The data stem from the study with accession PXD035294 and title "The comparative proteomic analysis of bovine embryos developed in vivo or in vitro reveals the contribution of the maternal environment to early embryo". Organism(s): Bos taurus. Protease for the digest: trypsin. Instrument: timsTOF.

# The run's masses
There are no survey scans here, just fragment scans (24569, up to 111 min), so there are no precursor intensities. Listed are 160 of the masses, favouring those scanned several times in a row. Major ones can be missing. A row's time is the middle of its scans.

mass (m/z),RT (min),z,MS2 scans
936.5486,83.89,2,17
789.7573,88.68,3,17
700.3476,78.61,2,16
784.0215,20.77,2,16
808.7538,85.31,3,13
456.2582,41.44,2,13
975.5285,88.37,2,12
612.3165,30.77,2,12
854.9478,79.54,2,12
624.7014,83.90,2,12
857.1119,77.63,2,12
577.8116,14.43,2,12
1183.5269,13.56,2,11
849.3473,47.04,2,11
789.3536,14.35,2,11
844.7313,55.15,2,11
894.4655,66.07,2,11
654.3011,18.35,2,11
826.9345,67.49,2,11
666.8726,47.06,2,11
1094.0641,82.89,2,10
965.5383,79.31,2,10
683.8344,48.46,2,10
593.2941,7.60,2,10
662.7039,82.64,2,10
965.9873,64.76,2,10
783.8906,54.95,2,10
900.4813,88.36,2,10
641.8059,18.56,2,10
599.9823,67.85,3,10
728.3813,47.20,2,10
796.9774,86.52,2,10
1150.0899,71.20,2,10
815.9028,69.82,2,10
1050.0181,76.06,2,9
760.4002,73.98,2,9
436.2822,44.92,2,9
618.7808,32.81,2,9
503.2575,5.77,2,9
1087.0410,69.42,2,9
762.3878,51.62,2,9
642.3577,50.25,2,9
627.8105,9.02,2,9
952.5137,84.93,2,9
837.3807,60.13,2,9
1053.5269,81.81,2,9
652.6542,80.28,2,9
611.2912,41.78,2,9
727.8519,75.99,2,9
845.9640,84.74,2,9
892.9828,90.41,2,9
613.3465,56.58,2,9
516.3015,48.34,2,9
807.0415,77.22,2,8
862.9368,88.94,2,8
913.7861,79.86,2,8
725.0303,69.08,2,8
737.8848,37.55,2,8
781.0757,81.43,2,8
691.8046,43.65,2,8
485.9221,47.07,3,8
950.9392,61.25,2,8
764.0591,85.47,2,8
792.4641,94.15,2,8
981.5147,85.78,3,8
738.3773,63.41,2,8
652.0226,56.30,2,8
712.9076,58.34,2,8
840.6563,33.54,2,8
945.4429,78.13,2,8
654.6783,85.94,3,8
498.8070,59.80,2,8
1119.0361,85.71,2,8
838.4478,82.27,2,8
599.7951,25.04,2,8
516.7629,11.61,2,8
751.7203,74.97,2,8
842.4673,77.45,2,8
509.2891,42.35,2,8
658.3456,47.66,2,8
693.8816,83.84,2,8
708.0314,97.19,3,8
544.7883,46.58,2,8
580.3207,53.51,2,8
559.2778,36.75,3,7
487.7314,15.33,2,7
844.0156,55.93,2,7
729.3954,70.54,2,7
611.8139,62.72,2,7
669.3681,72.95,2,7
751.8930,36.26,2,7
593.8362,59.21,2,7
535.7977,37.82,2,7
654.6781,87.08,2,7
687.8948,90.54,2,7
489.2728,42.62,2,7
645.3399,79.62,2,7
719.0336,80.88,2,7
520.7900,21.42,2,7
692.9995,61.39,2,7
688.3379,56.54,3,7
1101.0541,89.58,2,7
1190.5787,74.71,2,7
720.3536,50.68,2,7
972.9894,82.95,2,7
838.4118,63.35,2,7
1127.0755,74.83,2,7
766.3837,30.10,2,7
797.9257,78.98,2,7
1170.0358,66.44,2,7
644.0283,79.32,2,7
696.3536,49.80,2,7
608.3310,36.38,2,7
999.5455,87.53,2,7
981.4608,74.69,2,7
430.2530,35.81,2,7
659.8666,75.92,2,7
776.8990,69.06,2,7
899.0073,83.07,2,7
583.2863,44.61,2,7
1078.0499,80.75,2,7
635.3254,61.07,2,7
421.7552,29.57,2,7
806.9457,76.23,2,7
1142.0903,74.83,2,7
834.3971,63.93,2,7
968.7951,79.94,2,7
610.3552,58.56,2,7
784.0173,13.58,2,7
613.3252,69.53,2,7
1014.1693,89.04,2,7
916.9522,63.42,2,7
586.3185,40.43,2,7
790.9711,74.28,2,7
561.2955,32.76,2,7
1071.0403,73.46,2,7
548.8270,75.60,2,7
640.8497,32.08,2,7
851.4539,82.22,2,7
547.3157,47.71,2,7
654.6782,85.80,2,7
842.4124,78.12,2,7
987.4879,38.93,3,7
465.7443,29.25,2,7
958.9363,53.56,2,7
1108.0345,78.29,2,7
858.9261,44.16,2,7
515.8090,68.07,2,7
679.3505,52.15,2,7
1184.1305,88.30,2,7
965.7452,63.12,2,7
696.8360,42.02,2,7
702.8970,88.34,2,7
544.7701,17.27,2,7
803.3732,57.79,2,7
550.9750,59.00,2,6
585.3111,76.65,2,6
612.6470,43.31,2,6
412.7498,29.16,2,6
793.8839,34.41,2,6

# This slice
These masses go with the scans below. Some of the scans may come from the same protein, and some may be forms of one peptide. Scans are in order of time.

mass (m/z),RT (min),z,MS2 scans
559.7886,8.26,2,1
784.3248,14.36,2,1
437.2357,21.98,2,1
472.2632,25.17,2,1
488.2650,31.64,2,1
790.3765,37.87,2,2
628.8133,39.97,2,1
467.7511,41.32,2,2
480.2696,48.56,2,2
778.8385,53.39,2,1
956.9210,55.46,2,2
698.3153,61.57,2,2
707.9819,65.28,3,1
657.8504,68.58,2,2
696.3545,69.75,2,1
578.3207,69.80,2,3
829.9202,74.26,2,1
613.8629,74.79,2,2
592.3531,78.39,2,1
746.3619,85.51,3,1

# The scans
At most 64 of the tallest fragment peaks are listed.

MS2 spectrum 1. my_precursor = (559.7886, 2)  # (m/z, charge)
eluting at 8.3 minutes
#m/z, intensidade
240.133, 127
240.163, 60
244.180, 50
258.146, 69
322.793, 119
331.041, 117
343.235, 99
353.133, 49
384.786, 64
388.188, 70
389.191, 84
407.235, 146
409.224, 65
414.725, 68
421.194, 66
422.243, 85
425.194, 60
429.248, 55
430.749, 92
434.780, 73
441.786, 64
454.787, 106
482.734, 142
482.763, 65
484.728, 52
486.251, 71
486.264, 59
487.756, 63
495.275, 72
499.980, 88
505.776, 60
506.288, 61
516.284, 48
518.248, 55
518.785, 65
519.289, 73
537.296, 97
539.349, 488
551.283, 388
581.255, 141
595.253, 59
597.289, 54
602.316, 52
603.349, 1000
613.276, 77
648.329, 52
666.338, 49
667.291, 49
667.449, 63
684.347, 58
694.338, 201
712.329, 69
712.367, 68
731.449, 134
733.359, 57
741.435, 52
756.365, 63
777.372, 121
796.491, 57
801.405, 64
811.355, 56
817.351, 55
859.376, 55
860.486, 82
Top hit: EEEKPVM(ox)LK
Confidence: near certain
Annotation:
y3	407.235
y5	603.349
y6	731.449
y7	860.486
y7++	430.749
y8++	495.275
b5	613.276
b7	859.376
y3-CH4SO	343.235
y6-CH4SO	667.449
y7-CH4SO	796.491
y7-NH3++	422.243
y8-H2O++	486.264
b6-H2O	694.338
b7-H2O++	421.194
precursor-NH3++	551.283

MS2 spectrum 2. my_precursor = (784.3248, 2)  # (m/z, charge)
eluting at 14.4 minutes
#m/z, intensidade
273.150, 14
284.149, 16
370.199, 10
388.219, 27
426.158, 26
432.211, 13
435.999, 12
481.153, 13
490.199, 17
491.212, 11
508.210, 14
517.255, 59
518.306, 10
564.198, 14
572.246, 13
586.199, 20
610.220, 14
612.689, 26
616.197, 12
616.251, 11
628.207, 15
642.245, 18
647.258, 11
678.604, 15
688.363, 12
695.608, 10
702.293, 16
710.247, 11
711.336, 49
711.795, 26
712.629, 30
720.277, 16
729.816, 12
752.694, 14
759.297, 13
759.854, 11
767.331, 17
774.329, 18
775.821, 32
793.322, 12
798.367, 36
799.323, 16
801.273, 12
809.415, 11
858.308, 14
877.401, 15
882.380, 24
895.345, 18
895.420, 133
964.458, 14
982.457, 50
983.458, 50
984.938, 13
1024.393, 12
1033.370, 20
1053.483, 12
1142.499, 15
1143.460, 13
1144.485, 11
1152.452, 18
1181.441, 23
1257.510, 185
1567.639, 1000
Top hit: FYDC(cam)SPSGHEPSGK
Confidence: near certain
Annotation:
y4	388.219
y5	517.255
y7	711.336
y8	798.367
y9	895.420
y10	982.457
y11	1142.499
y12	1257.510
b3	426.158
b4	586.199
y3-H2O	273.150
y4-H2O	370.199
y9-H2O	877.401
y10-H2O	964.458
y13-NH3++	702.293
b9-H2O	1033.370
precursor-NH3++	775.821
precursor	1567.639
int(PSGHE)	508.210
y10 isotope	983.458

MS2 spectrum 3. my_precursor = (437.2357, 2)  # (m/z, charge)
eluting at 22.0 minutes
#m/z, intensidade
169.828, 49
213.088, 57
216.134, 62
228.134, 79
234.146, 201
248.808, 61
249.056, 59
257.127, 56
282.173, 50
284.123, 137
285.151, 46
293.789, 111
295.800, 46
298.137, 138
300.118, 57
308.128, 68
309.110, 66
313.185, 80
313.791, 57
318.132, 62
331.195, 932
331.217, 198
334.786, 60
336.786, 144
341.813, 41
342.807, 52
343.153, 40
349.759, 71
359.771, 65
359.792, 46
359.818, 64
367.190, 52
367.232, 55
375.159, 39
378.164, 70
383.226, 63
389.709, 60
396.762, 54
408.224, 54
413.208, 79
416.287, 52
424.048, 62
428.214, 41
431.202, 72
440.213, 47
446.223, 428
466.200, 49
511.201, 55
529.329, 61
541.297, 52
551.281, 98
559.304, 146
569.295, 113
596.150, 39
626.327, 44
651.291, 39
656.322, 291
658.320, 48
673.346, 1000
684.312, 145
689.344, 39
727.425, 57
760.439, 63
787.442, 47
Top hit: SLNLDPSK
Confidence: near certain
Annotation:
y2	234.146
y3	331.195
y4	446.223
y5	559.304
y6	673.346
y2-H2O	216.134
y3-H2O	313.185
y4-H2O	428.214
y5-H2O	541.297
y6-NH3	656.322
b3-NH3	298.137
int(LN)	228.134
int(DPS)	300.118
int(NLDP)	440.213

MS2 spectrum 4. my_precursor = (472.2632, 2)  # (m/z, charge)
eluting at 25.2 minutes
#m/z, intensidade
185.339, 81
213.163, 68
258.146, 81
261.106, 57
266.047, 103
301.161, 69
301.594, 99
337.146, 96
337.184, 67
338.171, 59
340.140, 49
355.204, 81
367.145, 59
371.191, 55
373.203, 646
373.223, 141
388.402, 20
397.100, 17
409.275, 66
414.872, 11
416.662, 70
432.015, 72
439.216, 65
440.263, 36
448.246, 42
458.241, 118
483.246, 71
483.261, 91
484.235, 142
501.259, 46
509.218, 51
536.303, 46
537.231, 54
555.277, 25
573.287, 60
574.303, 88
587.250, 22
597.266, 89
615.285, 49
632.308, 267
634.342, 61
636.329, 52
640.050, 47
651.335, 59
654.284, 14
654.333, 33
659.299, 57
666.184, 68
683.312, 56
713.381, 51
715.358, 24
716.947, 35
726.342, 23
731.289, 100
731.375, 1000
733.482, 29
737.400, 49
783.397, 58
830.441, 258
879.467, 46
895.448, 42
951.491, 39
Top hit: LVVMQPEK
Confidence: near certain
Annotation:
y3	373.203
y4	501.259
y5	632.308
y6	731.375
y7	830.441
b2	213.163
y2-H2O	258.146
y3-H2O	355.204
y4-H2O	483.261
y4-NH3	484.235
y5-NH3	615.285
int(VVMQ)	458.241

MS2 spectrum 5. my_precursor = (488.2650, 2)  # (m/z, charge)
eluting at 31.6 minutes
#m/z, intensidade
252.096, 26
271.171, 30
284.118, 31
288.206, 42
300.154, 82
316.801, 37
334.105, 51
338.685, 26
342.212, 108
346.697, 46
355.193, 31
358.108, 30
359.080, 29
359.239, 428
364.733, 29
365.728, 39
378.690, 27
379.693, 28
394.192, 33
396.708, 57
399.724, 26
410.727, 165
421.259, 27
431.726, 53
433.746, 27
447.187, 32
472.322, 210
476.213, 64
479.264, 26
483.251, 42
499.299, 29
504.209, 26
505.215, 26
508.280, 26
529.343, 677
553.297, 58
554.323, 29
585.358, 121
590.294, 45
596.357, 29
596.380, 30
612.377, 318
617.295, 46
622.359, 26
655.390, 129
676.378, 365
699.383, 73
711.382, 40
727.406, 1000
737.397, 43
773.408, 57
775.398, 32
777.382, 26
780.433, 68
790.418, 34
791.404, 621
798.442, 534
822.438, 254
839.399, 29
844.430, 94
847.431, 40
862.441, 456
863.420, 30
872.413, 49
Top hit: LADM(ox)GIAIR
Confidence: near certain
Annotation:
y3	359.239
y4	472.322
y5	529.343
y6	676.378
y7	791.404
y8	862.441
y8++	431.726
b3	300.154
b4	447.187
b5	504.209
b6	617.295
y3-NH3	342.212
y6-CH4SO	612.377
y7-CH4SO	727.406
y8-CH4SO	798.442
y8-H2O	844.430
y8-CH4SO++	399.724
b6-CH4SO	553.297
a5	476.213
precursor-H2O++	479.264
int(ADM(ox))	334.105

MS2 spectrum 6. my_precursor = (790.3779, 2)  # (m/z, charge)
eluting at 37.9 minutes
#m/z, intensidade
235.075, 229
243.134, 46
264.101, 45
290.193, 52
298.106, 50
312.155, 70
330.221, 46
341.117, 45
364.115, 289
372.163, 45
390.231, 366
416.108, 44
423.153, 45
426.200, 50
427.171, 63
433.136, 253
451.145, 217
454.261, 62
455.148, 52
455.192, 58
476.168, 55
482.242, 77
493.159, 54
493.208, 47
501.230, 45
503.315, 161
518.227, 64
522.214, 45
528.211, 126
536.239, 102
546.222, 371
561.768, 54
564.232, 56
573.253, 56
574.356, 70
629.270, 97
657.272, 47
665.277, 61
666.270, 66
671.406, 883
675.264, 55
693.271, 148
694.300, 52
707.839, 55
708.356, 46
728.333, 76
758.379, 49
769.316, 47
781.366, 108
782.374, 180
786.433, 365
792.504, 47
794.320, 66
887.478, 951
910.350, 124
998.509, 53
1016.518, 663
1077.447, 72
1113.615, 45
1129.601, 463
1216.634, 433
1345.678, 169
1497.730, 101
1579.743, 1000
Top hit: M(ox)SESLETDPAITAAK
Confidence: near certain
Annotation:
y4	390.231
y5	503.315
y6	574.356
y7	671.406
y8	786.433
y9	887.478
y10	1016.518
y11	1129.601
y12	1216.634
y13	1345.678
b2	235.075
b3	364.115
b4	451.145
b5	564.232
b6	693.271
b7	794.320
b10	1077.447
y10-H2O	998.509
b4-H2O	433.136
b5-H2O	546.222
b6-CH4SO	629.270
b6-H2O	675.264
a4	423.153
a5	536.239
a6	665.277
precursor-CH4SO++	758.379
precursor-H2O++	781.366
precursor	1579.743
int(LE)	243.134
int(PAITA)	454.261

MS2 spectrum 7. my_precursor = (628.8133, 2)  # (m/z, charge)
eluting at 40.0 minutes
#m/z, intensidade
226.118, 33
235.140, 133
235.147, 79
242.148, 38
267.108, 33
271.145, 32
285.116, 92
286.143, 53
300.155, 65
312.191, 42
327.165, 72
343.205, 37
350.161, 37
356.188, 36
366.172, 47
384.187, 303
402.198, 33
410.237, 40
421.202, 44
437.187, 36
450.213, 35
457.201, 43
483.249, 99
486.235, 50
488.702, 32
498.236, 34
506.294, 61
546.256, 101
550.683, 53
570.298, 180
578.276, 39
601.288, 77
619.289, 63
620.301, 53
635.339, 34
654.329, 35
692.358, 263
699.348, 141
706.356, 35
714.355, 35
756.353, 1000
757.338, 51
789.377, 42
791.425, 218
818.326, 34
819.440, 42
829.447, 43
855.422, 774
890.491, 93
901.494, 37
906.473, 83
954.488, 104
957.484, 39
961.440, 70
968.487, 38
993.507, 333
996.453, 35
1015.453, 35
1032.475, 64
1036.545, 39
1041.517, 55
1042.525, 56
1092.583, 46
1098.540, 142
Top hit: GTGSVVGELM(ox)YK
Confidence: near certain
Annotation:
y3	457.201
y4	570.298
y6	756.353
y7	855.422
y8	954.488
y9	1041.517
y10	1098.540
b5	402.198
y4-CH4SO	506.294
y5-CH4SO	635.339
y6-CH4SO	692.358
y7-CH4SO	791.425
y8-CH4SO	890.491
b4-H2O	285.116
b5-H2O	384.187
b6-H2O	483.249
precursor-NH3++	620.301
int(GEL)	300.155
y9 isotope	1042.525
Probably co-isolated: YVSSLTEEISK (2+, m/z 628.32): y6 706.356, y7 819.440, y8 906.473, y9 993.507

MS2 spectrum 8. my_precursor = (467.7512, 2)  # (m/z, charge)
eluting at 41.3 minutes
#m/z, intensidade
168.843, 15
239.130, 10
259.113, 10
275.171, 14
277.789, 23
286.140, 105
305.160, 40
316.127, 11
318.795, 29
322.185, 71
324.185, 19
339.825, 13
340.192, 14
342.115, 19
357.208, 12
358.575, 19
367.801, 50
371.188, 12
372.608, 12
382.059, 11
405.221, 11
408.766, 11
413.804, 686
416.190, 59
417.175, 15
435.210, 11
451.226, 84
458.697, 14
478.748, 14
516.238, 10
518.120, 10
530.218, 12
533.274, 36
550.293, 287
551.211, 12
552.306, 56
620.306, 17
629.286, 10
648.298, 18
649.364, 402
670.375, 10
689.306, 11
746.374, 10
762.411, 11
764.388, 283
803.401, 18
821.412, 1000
Top hit: IGDVVEFR
Confidence: near certain
Annotation:
y2	322.185
y3	451.226
y4	550.293
y5	649.364
y6	764.388
y7	821.412
b3	286.140
y2-NH3	305.160
y4-NH3	533.274
y6-H2O	746.374
y7-H2O	803.401
int(GDVV)	371.188

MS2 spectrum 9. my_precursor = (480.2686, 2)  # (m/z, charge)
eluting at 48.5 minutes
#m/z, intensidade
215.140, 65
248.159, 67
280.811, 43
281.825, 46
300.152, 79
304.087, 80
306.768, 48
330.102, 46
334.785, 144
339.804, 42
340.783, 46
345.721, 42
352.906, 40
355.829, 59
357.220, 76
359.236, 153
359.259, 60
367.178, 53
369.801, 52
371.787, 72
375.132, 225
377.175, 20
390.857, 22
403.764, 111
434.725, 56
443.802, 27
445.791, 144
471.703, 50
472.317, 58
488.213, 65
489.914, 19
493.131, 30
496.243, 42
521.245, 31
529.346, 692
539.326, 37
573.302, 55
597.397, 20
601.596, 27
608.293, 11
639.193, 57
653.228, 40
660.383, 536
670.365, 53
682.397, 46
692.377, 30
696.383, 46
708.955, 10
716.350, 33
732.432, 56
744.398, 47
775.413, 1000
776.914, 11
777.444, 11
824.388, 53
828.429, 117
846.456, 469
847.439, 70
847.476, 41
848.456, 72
Against scan 5, this peptide measures about 15.99 Da lighter. The peaks in common include that scan's b3, y3, y4 and y5. Moved by the same mass: scan 5's b5 to 488.213, y6 to 660.383, y7 to 775.413, y8 to 846.456.
Top hit: LADMGIAIR
Confidence: near certain
Annotation:
y3	359.236
y4	472.317
y5	529.346
y6	660.383
y7	775.413
y8	846.456
b3	300.152
b5	488.213
y8-H2O	828.429
int(ADMG)	375.132

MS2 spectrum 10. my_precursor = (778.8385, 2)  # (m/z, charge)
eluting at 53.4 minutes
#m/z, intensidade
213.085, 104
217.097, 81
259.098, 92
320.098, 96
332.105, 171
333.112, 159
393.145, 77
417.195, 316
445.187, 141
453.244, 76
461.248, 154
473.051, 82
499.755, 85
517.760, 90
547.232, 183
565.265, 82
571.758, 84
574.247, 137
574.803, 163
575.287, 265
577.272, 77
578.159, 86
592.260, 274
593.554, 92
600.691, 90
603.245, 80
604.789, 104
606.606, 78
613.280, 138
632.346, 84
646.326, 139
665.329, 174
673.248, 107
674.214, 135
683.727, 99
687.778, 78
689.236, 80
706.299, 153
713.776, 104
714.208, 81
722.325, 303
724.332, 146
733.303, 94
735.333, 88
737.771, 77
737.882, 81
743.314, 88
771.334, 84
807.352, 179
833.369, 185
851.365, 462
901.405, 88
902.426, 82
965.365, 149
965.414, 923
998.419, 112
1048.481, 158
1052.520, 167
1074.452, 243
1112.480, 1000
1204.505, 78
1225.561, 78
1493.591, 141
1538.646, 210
Top hit: SEDLFNEM(ox)NWQK
Confidence: near certain
Annotation:
y3	461.248
y4	575.287
y5	722.325
y6	851.365
y7	965.414
y8	1112.480
y9	1225.561
y9++	613.280
y11++	735.333
b3	332.105
b4	445.187
b5	592.260
b6	706.299
y6-H2O	833.369
y7-CH4SO	901.405
y8-CH4SO	1048.481
b5-H2O	574.247
b8-NH3	965.365
a4	417.195

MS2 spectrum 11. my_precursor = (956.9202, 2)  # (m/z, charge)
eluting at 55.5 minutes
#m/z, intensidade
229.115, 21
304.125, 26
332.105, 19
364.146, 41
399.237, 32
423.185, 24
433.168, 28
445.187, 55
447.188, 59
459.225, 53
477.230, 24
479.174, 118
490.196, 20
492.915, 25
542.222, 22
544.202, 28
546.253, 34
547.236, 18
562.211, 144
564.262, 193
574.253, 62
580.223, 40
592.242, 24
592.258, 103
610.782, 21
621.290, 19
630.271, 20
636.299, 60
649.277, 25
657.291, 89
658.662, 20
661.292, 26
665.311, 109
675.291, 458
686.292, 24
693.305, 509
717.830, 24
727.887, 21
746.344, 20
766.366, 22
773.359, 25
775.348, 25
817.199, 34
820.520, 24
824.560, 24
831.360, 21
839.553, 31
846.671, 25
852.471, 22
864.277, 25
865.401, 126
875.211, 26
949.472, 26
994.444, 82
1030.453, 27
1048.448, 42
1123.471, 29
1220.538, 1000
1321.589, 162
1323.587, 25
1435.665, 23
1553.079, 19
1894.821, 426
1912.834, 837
Top hit: FSEDLTPEETQTSWDK
Confidence: near certain
Annotation:
y5	636.299
y7	865.401
y8	994.444
y9	1123.471
y10	1220.538
y10++	610.782
y11	1321.589
y11++	661.292
y12++	717.830
y13++	775.348
b3	364.146
b4	479.174
b5	592.258
b6	693.305
b9	1048.448
y6-H2O	746.344
y14-NH3++	831.360
b5-H2O	574.253
b6-H2O	675.291
b9-H2O	1030.453
a5	564.262
a6	665.311
precursor	1912.834
int(DL)	229.115
int(SED)	332.105
int(SEDL)	445.187
int(PEETQT)	686.292

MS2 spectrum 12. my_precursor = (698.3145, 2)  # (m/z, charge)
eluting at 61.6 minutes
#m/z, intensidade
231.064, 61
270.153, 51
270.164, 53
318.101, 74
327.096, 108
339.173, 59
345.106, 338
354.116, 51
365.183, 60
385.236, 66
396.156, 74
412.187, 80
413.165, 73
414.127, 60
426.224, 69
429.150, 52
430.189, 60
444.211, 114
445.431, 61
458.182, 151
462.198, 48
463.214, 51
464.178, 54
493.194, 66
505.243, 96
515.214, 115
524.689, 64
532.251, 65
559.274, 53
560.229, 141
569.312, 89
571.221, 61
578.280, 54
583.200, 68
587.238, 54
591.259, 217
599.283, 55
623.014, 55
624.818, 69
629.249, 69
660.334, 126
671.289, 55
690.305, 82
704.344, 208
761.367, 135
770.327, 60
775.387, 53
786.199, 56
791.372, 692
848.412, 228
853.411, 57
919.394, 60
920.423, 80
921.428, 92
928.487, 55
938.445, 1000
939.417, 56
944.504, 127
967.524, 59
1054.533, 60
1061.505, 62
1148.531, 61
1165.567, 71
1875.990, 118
Top hit: DDNLFSLEEEGK
Confidence: near certain
Annotation:
y5	591.259
y6	704.344
y7	791.372
y8	938.445
y10	1165.567
b2	231.064
b3	345.106
b4	458.182
y4-H2O	444.211
y8-H2O	920.423
y8-NH3	921.428
y10-NH3	1148.531
b3-H2O	327.096
b5-H2O	587.238
a4	430.189

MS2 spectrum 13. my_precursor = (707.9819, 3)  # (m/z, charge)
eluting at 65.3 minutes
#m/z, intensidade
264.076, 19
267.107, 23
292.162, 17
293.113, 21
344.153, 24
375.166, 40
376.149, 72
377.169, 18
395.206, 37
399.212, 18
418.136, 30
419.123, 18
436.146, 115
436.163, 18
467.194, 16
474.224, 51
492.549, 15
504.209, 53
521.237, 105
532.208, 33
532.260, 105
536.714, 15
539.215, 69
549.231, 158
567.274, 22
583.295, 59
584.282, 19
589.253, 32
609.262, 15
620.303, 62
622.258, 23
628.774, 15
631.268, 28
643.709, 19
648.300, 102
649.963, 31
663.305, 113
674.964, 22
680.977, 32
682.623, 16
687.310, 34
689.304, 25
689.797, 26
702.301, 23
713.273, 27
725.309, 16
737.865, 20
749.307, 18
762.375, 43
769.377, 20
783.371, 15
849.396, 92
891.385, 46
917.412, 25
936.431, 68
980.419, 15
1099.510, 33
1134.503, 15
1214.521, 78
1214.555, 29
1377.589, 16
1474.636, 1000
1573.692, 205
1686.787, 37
Top hit: SSNM(ox)LVPYDYSSVMHYGR
Confidence: near certain
Annotation:
y3	395.206
y4	532.260
y5	663.305
y6	762.375
y7	849.396
y8	936.431
y9	1099.510
y10	1214.521
y11	1377.589
y11++	689.304
y12	1474.636
y13	1573.692
y14	1686.787
y15++	917.412
y16+++	649.963
b4	436.146
b5	549.231
b6	648.300
b4-H2O	418.136
b4-NH3	419.123
b5-NH3	532.208
b6-NH3	631.268
b8-NH3	891.385
a5	521.237
a6	620.303
precursor-NH3+++	702.301
int(NM(ox)L)	375.166
int(PYD)	376.149
int(PYDY)	539.215
int(PYDYSS)	713.273

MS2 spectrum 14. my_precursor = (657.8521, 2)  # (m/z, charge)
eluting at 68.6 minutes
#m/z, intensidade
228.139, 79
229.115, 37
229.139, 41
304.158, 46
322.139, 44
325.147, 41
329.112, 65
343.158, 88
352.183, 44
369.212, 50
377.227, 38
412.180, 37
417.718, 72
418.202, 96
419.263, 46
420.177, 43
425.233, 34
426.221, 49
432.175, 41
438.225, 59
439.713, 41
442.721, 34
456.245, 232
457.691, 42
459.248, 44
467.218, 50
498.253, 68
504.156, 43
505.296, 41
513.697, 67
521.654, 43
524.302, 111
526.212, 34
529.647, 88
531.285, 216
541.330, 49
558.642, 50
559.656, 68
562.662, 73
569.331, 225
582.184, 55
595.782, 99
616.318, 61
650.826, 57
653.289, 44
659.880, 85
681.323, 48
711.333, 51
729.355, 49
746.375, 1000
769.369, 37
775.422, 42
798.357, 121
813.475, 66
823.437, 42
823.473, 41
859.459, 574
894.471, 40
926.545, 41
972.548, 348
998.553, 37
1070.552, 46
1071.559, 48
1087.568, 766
Top hit: NLDLLSQLNER
Confidence: near certain
Annotation:
y2	304.158
y3	418.202
y4	531.285
y6	746.375
y7	859.459
y8	972.548
y9	1087.568
b3	343.158
b4	456.245
b5	569.331
y6-NH3	729.355
y9-NH3	1070.552
b3-H2O	325.147
b4-H2O	438.225
a5	541.330
int(LD)	229.115
y9-NH3 isotope	1071.559

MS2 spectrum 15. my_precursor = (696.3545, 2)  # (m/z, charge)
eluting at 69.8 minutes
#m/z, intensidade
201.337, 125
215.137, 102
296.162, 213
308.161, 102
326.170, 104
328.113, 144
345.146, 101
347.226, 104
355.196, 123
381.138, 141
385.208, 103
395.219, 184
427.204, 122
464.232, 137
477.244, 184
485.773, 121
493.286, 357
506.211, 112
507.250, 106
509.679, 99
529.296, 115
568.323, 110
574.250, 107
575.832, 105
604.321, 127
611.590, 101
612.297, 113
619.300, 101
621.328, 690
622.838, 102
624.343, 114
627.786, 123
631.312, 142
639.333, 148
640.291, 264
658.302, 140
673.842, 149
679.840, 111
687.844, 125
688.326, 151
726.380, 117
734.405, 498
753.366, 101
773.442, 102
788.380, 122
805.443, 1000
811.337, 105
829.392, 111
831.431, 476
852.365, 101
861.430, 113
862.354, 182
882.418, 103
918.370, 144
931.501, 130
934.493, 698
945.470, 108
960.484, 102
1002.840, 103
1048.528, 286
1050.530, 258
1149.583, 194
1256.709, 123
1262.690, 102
Top hit: ELTNEALETLMK
Confidence: near certain
Annotation:
y5	621.328
y6	734.405
y7	805.443
y8	934.493
y9	1048.528
y10	1149.583
y11	1262.690
b6	658.302
y11-H2O++	622.838
b3-H2O	326.170
b6-H2O	640.291
b7-H2O	753.366
b8-H2O	882.418
a2	215.137
precursor-NH3++	687.844

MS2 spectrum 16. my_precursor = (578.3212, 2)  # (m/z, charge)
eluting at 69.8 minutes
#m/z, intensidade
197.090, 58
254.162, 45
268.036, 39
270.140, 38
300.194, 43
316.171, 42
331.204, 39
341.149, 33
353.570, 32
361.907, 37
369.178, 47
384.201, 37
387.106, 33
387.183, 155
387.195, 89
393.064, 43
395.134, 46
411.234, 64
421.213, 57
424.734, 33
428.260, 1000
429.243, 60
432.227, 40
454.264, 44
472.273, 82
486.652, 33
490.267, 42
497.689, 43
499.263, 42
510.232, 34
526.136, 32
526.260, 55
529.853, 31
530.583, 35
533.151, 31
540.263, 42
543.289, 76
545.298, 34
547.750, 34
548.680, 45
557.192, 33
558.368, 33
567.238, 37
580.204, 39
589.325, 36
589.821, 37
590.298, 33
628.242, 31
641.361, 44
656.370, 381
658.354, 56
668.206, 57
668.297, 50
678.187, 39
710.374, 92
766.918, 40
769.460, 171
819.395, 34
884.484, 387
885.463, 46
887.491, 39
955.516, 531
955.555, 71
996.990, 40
Top hit: SLADILDPGVR
Confidence: near certain
Annotation:
y3	331.204
y4	428.260
y5	543.289
y6	656.370
y7	769.460
y8	884.484
y9	955.516
b4	387.183
y4-NH3	411.234
y5-NH3	526.260
b4-H2O	369.178
b7-H2O	710.374

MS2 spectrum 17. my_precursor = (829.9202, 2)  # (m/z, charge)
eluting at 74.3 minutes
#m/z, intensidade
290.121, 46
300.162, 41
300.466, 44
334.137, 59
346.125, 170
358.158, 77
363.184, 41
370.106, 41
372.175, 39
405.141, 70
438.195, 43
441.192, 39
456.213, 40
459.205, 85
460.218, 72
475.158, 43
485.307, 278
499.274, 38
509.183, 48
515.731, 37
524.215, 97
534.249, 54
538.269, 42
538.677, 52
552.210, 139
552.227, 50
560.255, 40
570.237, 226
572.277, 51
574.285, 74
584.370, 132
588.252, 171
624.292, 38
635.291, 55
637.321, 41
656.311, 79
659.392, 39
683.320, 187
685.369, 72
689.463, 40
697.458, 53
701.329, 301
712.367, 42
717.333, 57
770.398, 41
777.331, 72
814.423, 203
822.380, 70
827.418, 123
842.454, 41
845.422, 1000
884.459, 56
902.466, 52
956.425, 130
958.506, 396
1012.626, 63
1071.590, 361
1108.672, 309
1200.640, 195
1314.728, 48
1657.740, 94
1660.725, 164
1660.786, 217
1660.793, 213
Top hit: ETDLELLPLTEEEK
Confidence: near certain
Annotation:
y4	534.249
y5	635.291
y7	845.422
y8	958.506
y9	1071.590
y10	1200.640
b3	346.125
b4	459.205
b5	588.252
b6	701.329
b7	814.423
y7-H2O	827.418
b4-H2O	441.192
b5-H2O	570.237
b6-H2O	683.320
a5	560.255
int(DLE)	358.158

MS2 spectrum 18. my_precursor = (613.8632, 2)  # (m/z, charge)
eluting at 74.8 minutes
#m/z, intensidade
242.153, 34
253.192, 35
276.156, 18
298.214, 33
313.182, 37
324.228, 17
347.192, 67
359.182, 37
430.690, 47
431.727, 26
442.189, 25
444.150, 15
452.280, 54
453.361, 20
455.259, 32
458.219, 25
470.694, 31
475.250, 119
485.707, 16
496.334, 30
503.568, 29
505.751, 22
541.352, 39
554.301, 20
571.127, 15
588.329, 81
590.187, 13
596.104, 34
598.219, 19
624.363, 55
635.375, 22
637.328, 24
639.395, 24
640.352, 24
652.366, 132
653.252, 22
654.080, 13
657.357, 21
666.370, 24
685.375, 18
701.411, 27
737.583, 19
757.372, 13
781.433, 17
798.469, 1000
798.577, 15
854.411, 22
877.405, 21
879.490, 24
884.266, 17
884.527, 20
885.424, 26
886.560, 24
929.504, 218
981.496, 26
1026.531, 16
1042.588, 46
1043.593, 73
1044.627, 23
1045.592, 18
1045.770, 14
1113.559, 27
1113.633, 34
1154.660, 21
Top hit: IALMPLLQAEK
Confidence: near certain
Annotation:
y2	276.156
y3	347.192
y4	475.250
y5	588.329
y6	701.411
y7	798.469
y8	929.504
y9	1042.588
y10	1113.633
b3	298.214
b6	639.395
y4-NH3	458.219
y7-NH3	781.433
int(PLL)	324.228
int(PLLQAE)	652.366

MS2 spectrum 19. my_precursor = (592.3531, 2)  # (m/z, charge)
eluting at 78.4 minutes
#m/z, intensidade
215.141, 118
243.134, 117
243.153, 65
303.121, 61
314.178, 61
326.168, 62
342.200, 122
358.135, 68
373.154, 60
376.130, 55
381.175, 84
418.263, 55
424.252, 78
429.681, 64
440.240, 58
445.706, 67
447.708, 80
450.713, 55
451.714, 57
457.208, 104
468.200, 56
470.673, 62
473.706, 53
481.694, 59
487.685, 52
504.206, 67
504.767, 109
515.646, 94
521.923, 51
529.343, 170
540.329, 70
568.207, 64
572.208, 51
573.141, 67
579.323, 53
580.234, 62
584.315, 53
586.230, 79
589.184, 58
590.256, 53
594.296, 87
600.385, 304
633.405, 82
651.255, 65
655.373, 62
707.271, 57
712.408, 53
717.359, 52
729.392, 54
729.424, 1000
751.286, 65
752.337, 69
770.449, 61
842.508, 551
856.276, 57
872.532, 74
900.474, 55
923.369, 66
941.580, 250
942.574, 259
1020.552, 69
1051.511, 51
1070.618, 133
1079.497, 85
Top hit: LEVLEAILQR
Confidence: near certain
Annotation:
y4	529.343
y5	600.385
y6	729.424
y7	842.508
y8	941.580
y9	1070.618
b2	243.134
b3	342.200
b6	655.373
y6-NH3	712.408
a2	215.141

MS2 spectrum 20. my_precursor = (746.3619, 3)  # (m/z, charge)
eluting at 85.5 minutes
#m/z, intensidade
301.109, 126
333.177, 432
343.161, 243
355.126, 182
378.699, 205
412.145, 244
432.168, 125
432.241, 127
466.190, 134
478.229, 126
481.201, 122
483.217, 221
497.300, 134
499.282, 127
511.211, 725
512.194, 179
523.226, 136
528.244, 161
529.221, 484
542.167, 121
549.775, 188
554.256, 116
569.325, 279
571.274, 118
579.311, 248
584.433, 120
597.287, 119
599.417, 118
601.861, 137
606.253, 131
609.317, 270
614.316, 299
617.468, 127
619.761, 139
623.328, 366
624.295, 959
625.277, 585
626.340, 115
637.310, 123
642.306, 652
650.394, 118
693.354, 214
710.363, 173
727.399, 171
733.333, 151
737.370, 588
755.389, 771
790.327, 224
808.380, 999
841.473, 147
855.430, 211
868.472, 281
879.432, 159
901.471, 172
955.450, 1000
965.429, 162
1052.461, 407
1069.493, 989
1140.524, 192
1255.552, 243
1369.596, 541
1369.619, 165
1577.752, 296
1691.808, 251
Top hit: EENGVLILNDANFDNFVADK
Confidence: near certain
Annotation:
y3	333.177
y4	432.241
y5	579.311
y6	693.354
y7	808.380
y8	955.450
y8++	478.229
y9	1069.493
y10	1140.524
y11	1255.552
y12	1369.596
b5	529.221
b6	642.306
b7	755.389
b8	868.472
y9-NH3	1052.461
y11-NH3++	619.761
y13-NH3++	733.333
y14-H2O	1577.752
y15-NH3	1691.808
b3-H2O	355.126
b4-H2O	412.145
b5-H2O	511.211
b5-NH3	512.194
b6-H2O	624.295
b6-NH3	625.277
a6	614.316
a7	727.399
int(LND)	343.161

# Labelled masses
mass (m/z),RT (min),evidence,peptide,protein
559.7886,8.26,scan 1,EEEKPVM(ox)LK,ITPR1
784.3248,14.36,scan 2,FYDC(cam)SPSGHEPSGK,ASTL
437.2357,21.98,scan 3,SLNLDPSK,ACAA2
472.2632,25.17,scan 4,LVVMQPEK,PDIA4
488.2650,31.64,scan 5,LADM(ox)GIAIR,RTCB
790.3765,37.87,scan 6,M(ox)SESLETDPAITAAK,RAB3C
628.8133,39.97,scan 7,GTGSVVGELM(ox)YK,SLC25A12
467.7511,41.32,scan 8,IGDVVEFR,CYB5R1
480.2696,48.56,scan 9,LADMGIAIR,RTCB
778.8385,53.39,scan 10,SEDLFNEM(ox)NWQK,ITPR1
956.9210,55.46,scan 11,FSEDLTPEETQTSWDK,ASTL
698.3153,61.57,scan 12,DDNLFSLEEEGK,EMD
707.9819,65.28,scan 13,SSNM(ox)LVPYDYSSVMHYGR,ASTL
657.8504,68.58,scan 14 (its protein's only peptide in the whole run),NLDLLSQLNER,RABGEF1 (rests on one peptide)
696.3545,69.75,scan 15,ELTNEALETLMK,DHX58
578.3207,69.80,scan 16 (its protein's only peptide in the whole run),SLADILDPGVR,SHROOM2 (rests on one peptide)
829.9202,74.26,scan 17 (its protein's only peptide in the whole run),ETDLELLPLTEEEK,SKA2 (rests on one peptide)
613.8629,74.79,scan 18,IALMPLLQAEK,NDUFA13
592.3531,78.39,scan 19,LEVLEAILQR,DHX58
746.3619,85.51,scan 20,EENGVLILNDANFDNFVADK,PDIA4

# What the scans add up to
- Scans 1 and 10: 2 peptides of Inositol 1,4,5-trisphosphate-gated calcium channel ITPR1 (ITPR1, Q9TU34). These scans cover residues 409-417 and 2206-2217 of its 2709 residues.
- Scans 2, 11 and 13: 3 peptides of Metalloendopeptidase (ASTL, A0AAA9SZV8). These scans cover residues 38-53, 222-239 and 277-290 of its 326 residues.
- Scans 4 and 20: 2 peptides of Protein disulfide-isomerase A4 (PDIA4, Q29RV1). These scans cover residues 59-78 and 354-361 of its 643 residues.
- Scans 15 and 19: 2 peptides of RNA helicase (DHX58, G3N268). These scans cover residues 351-360 and 496-507 of its 680 residues.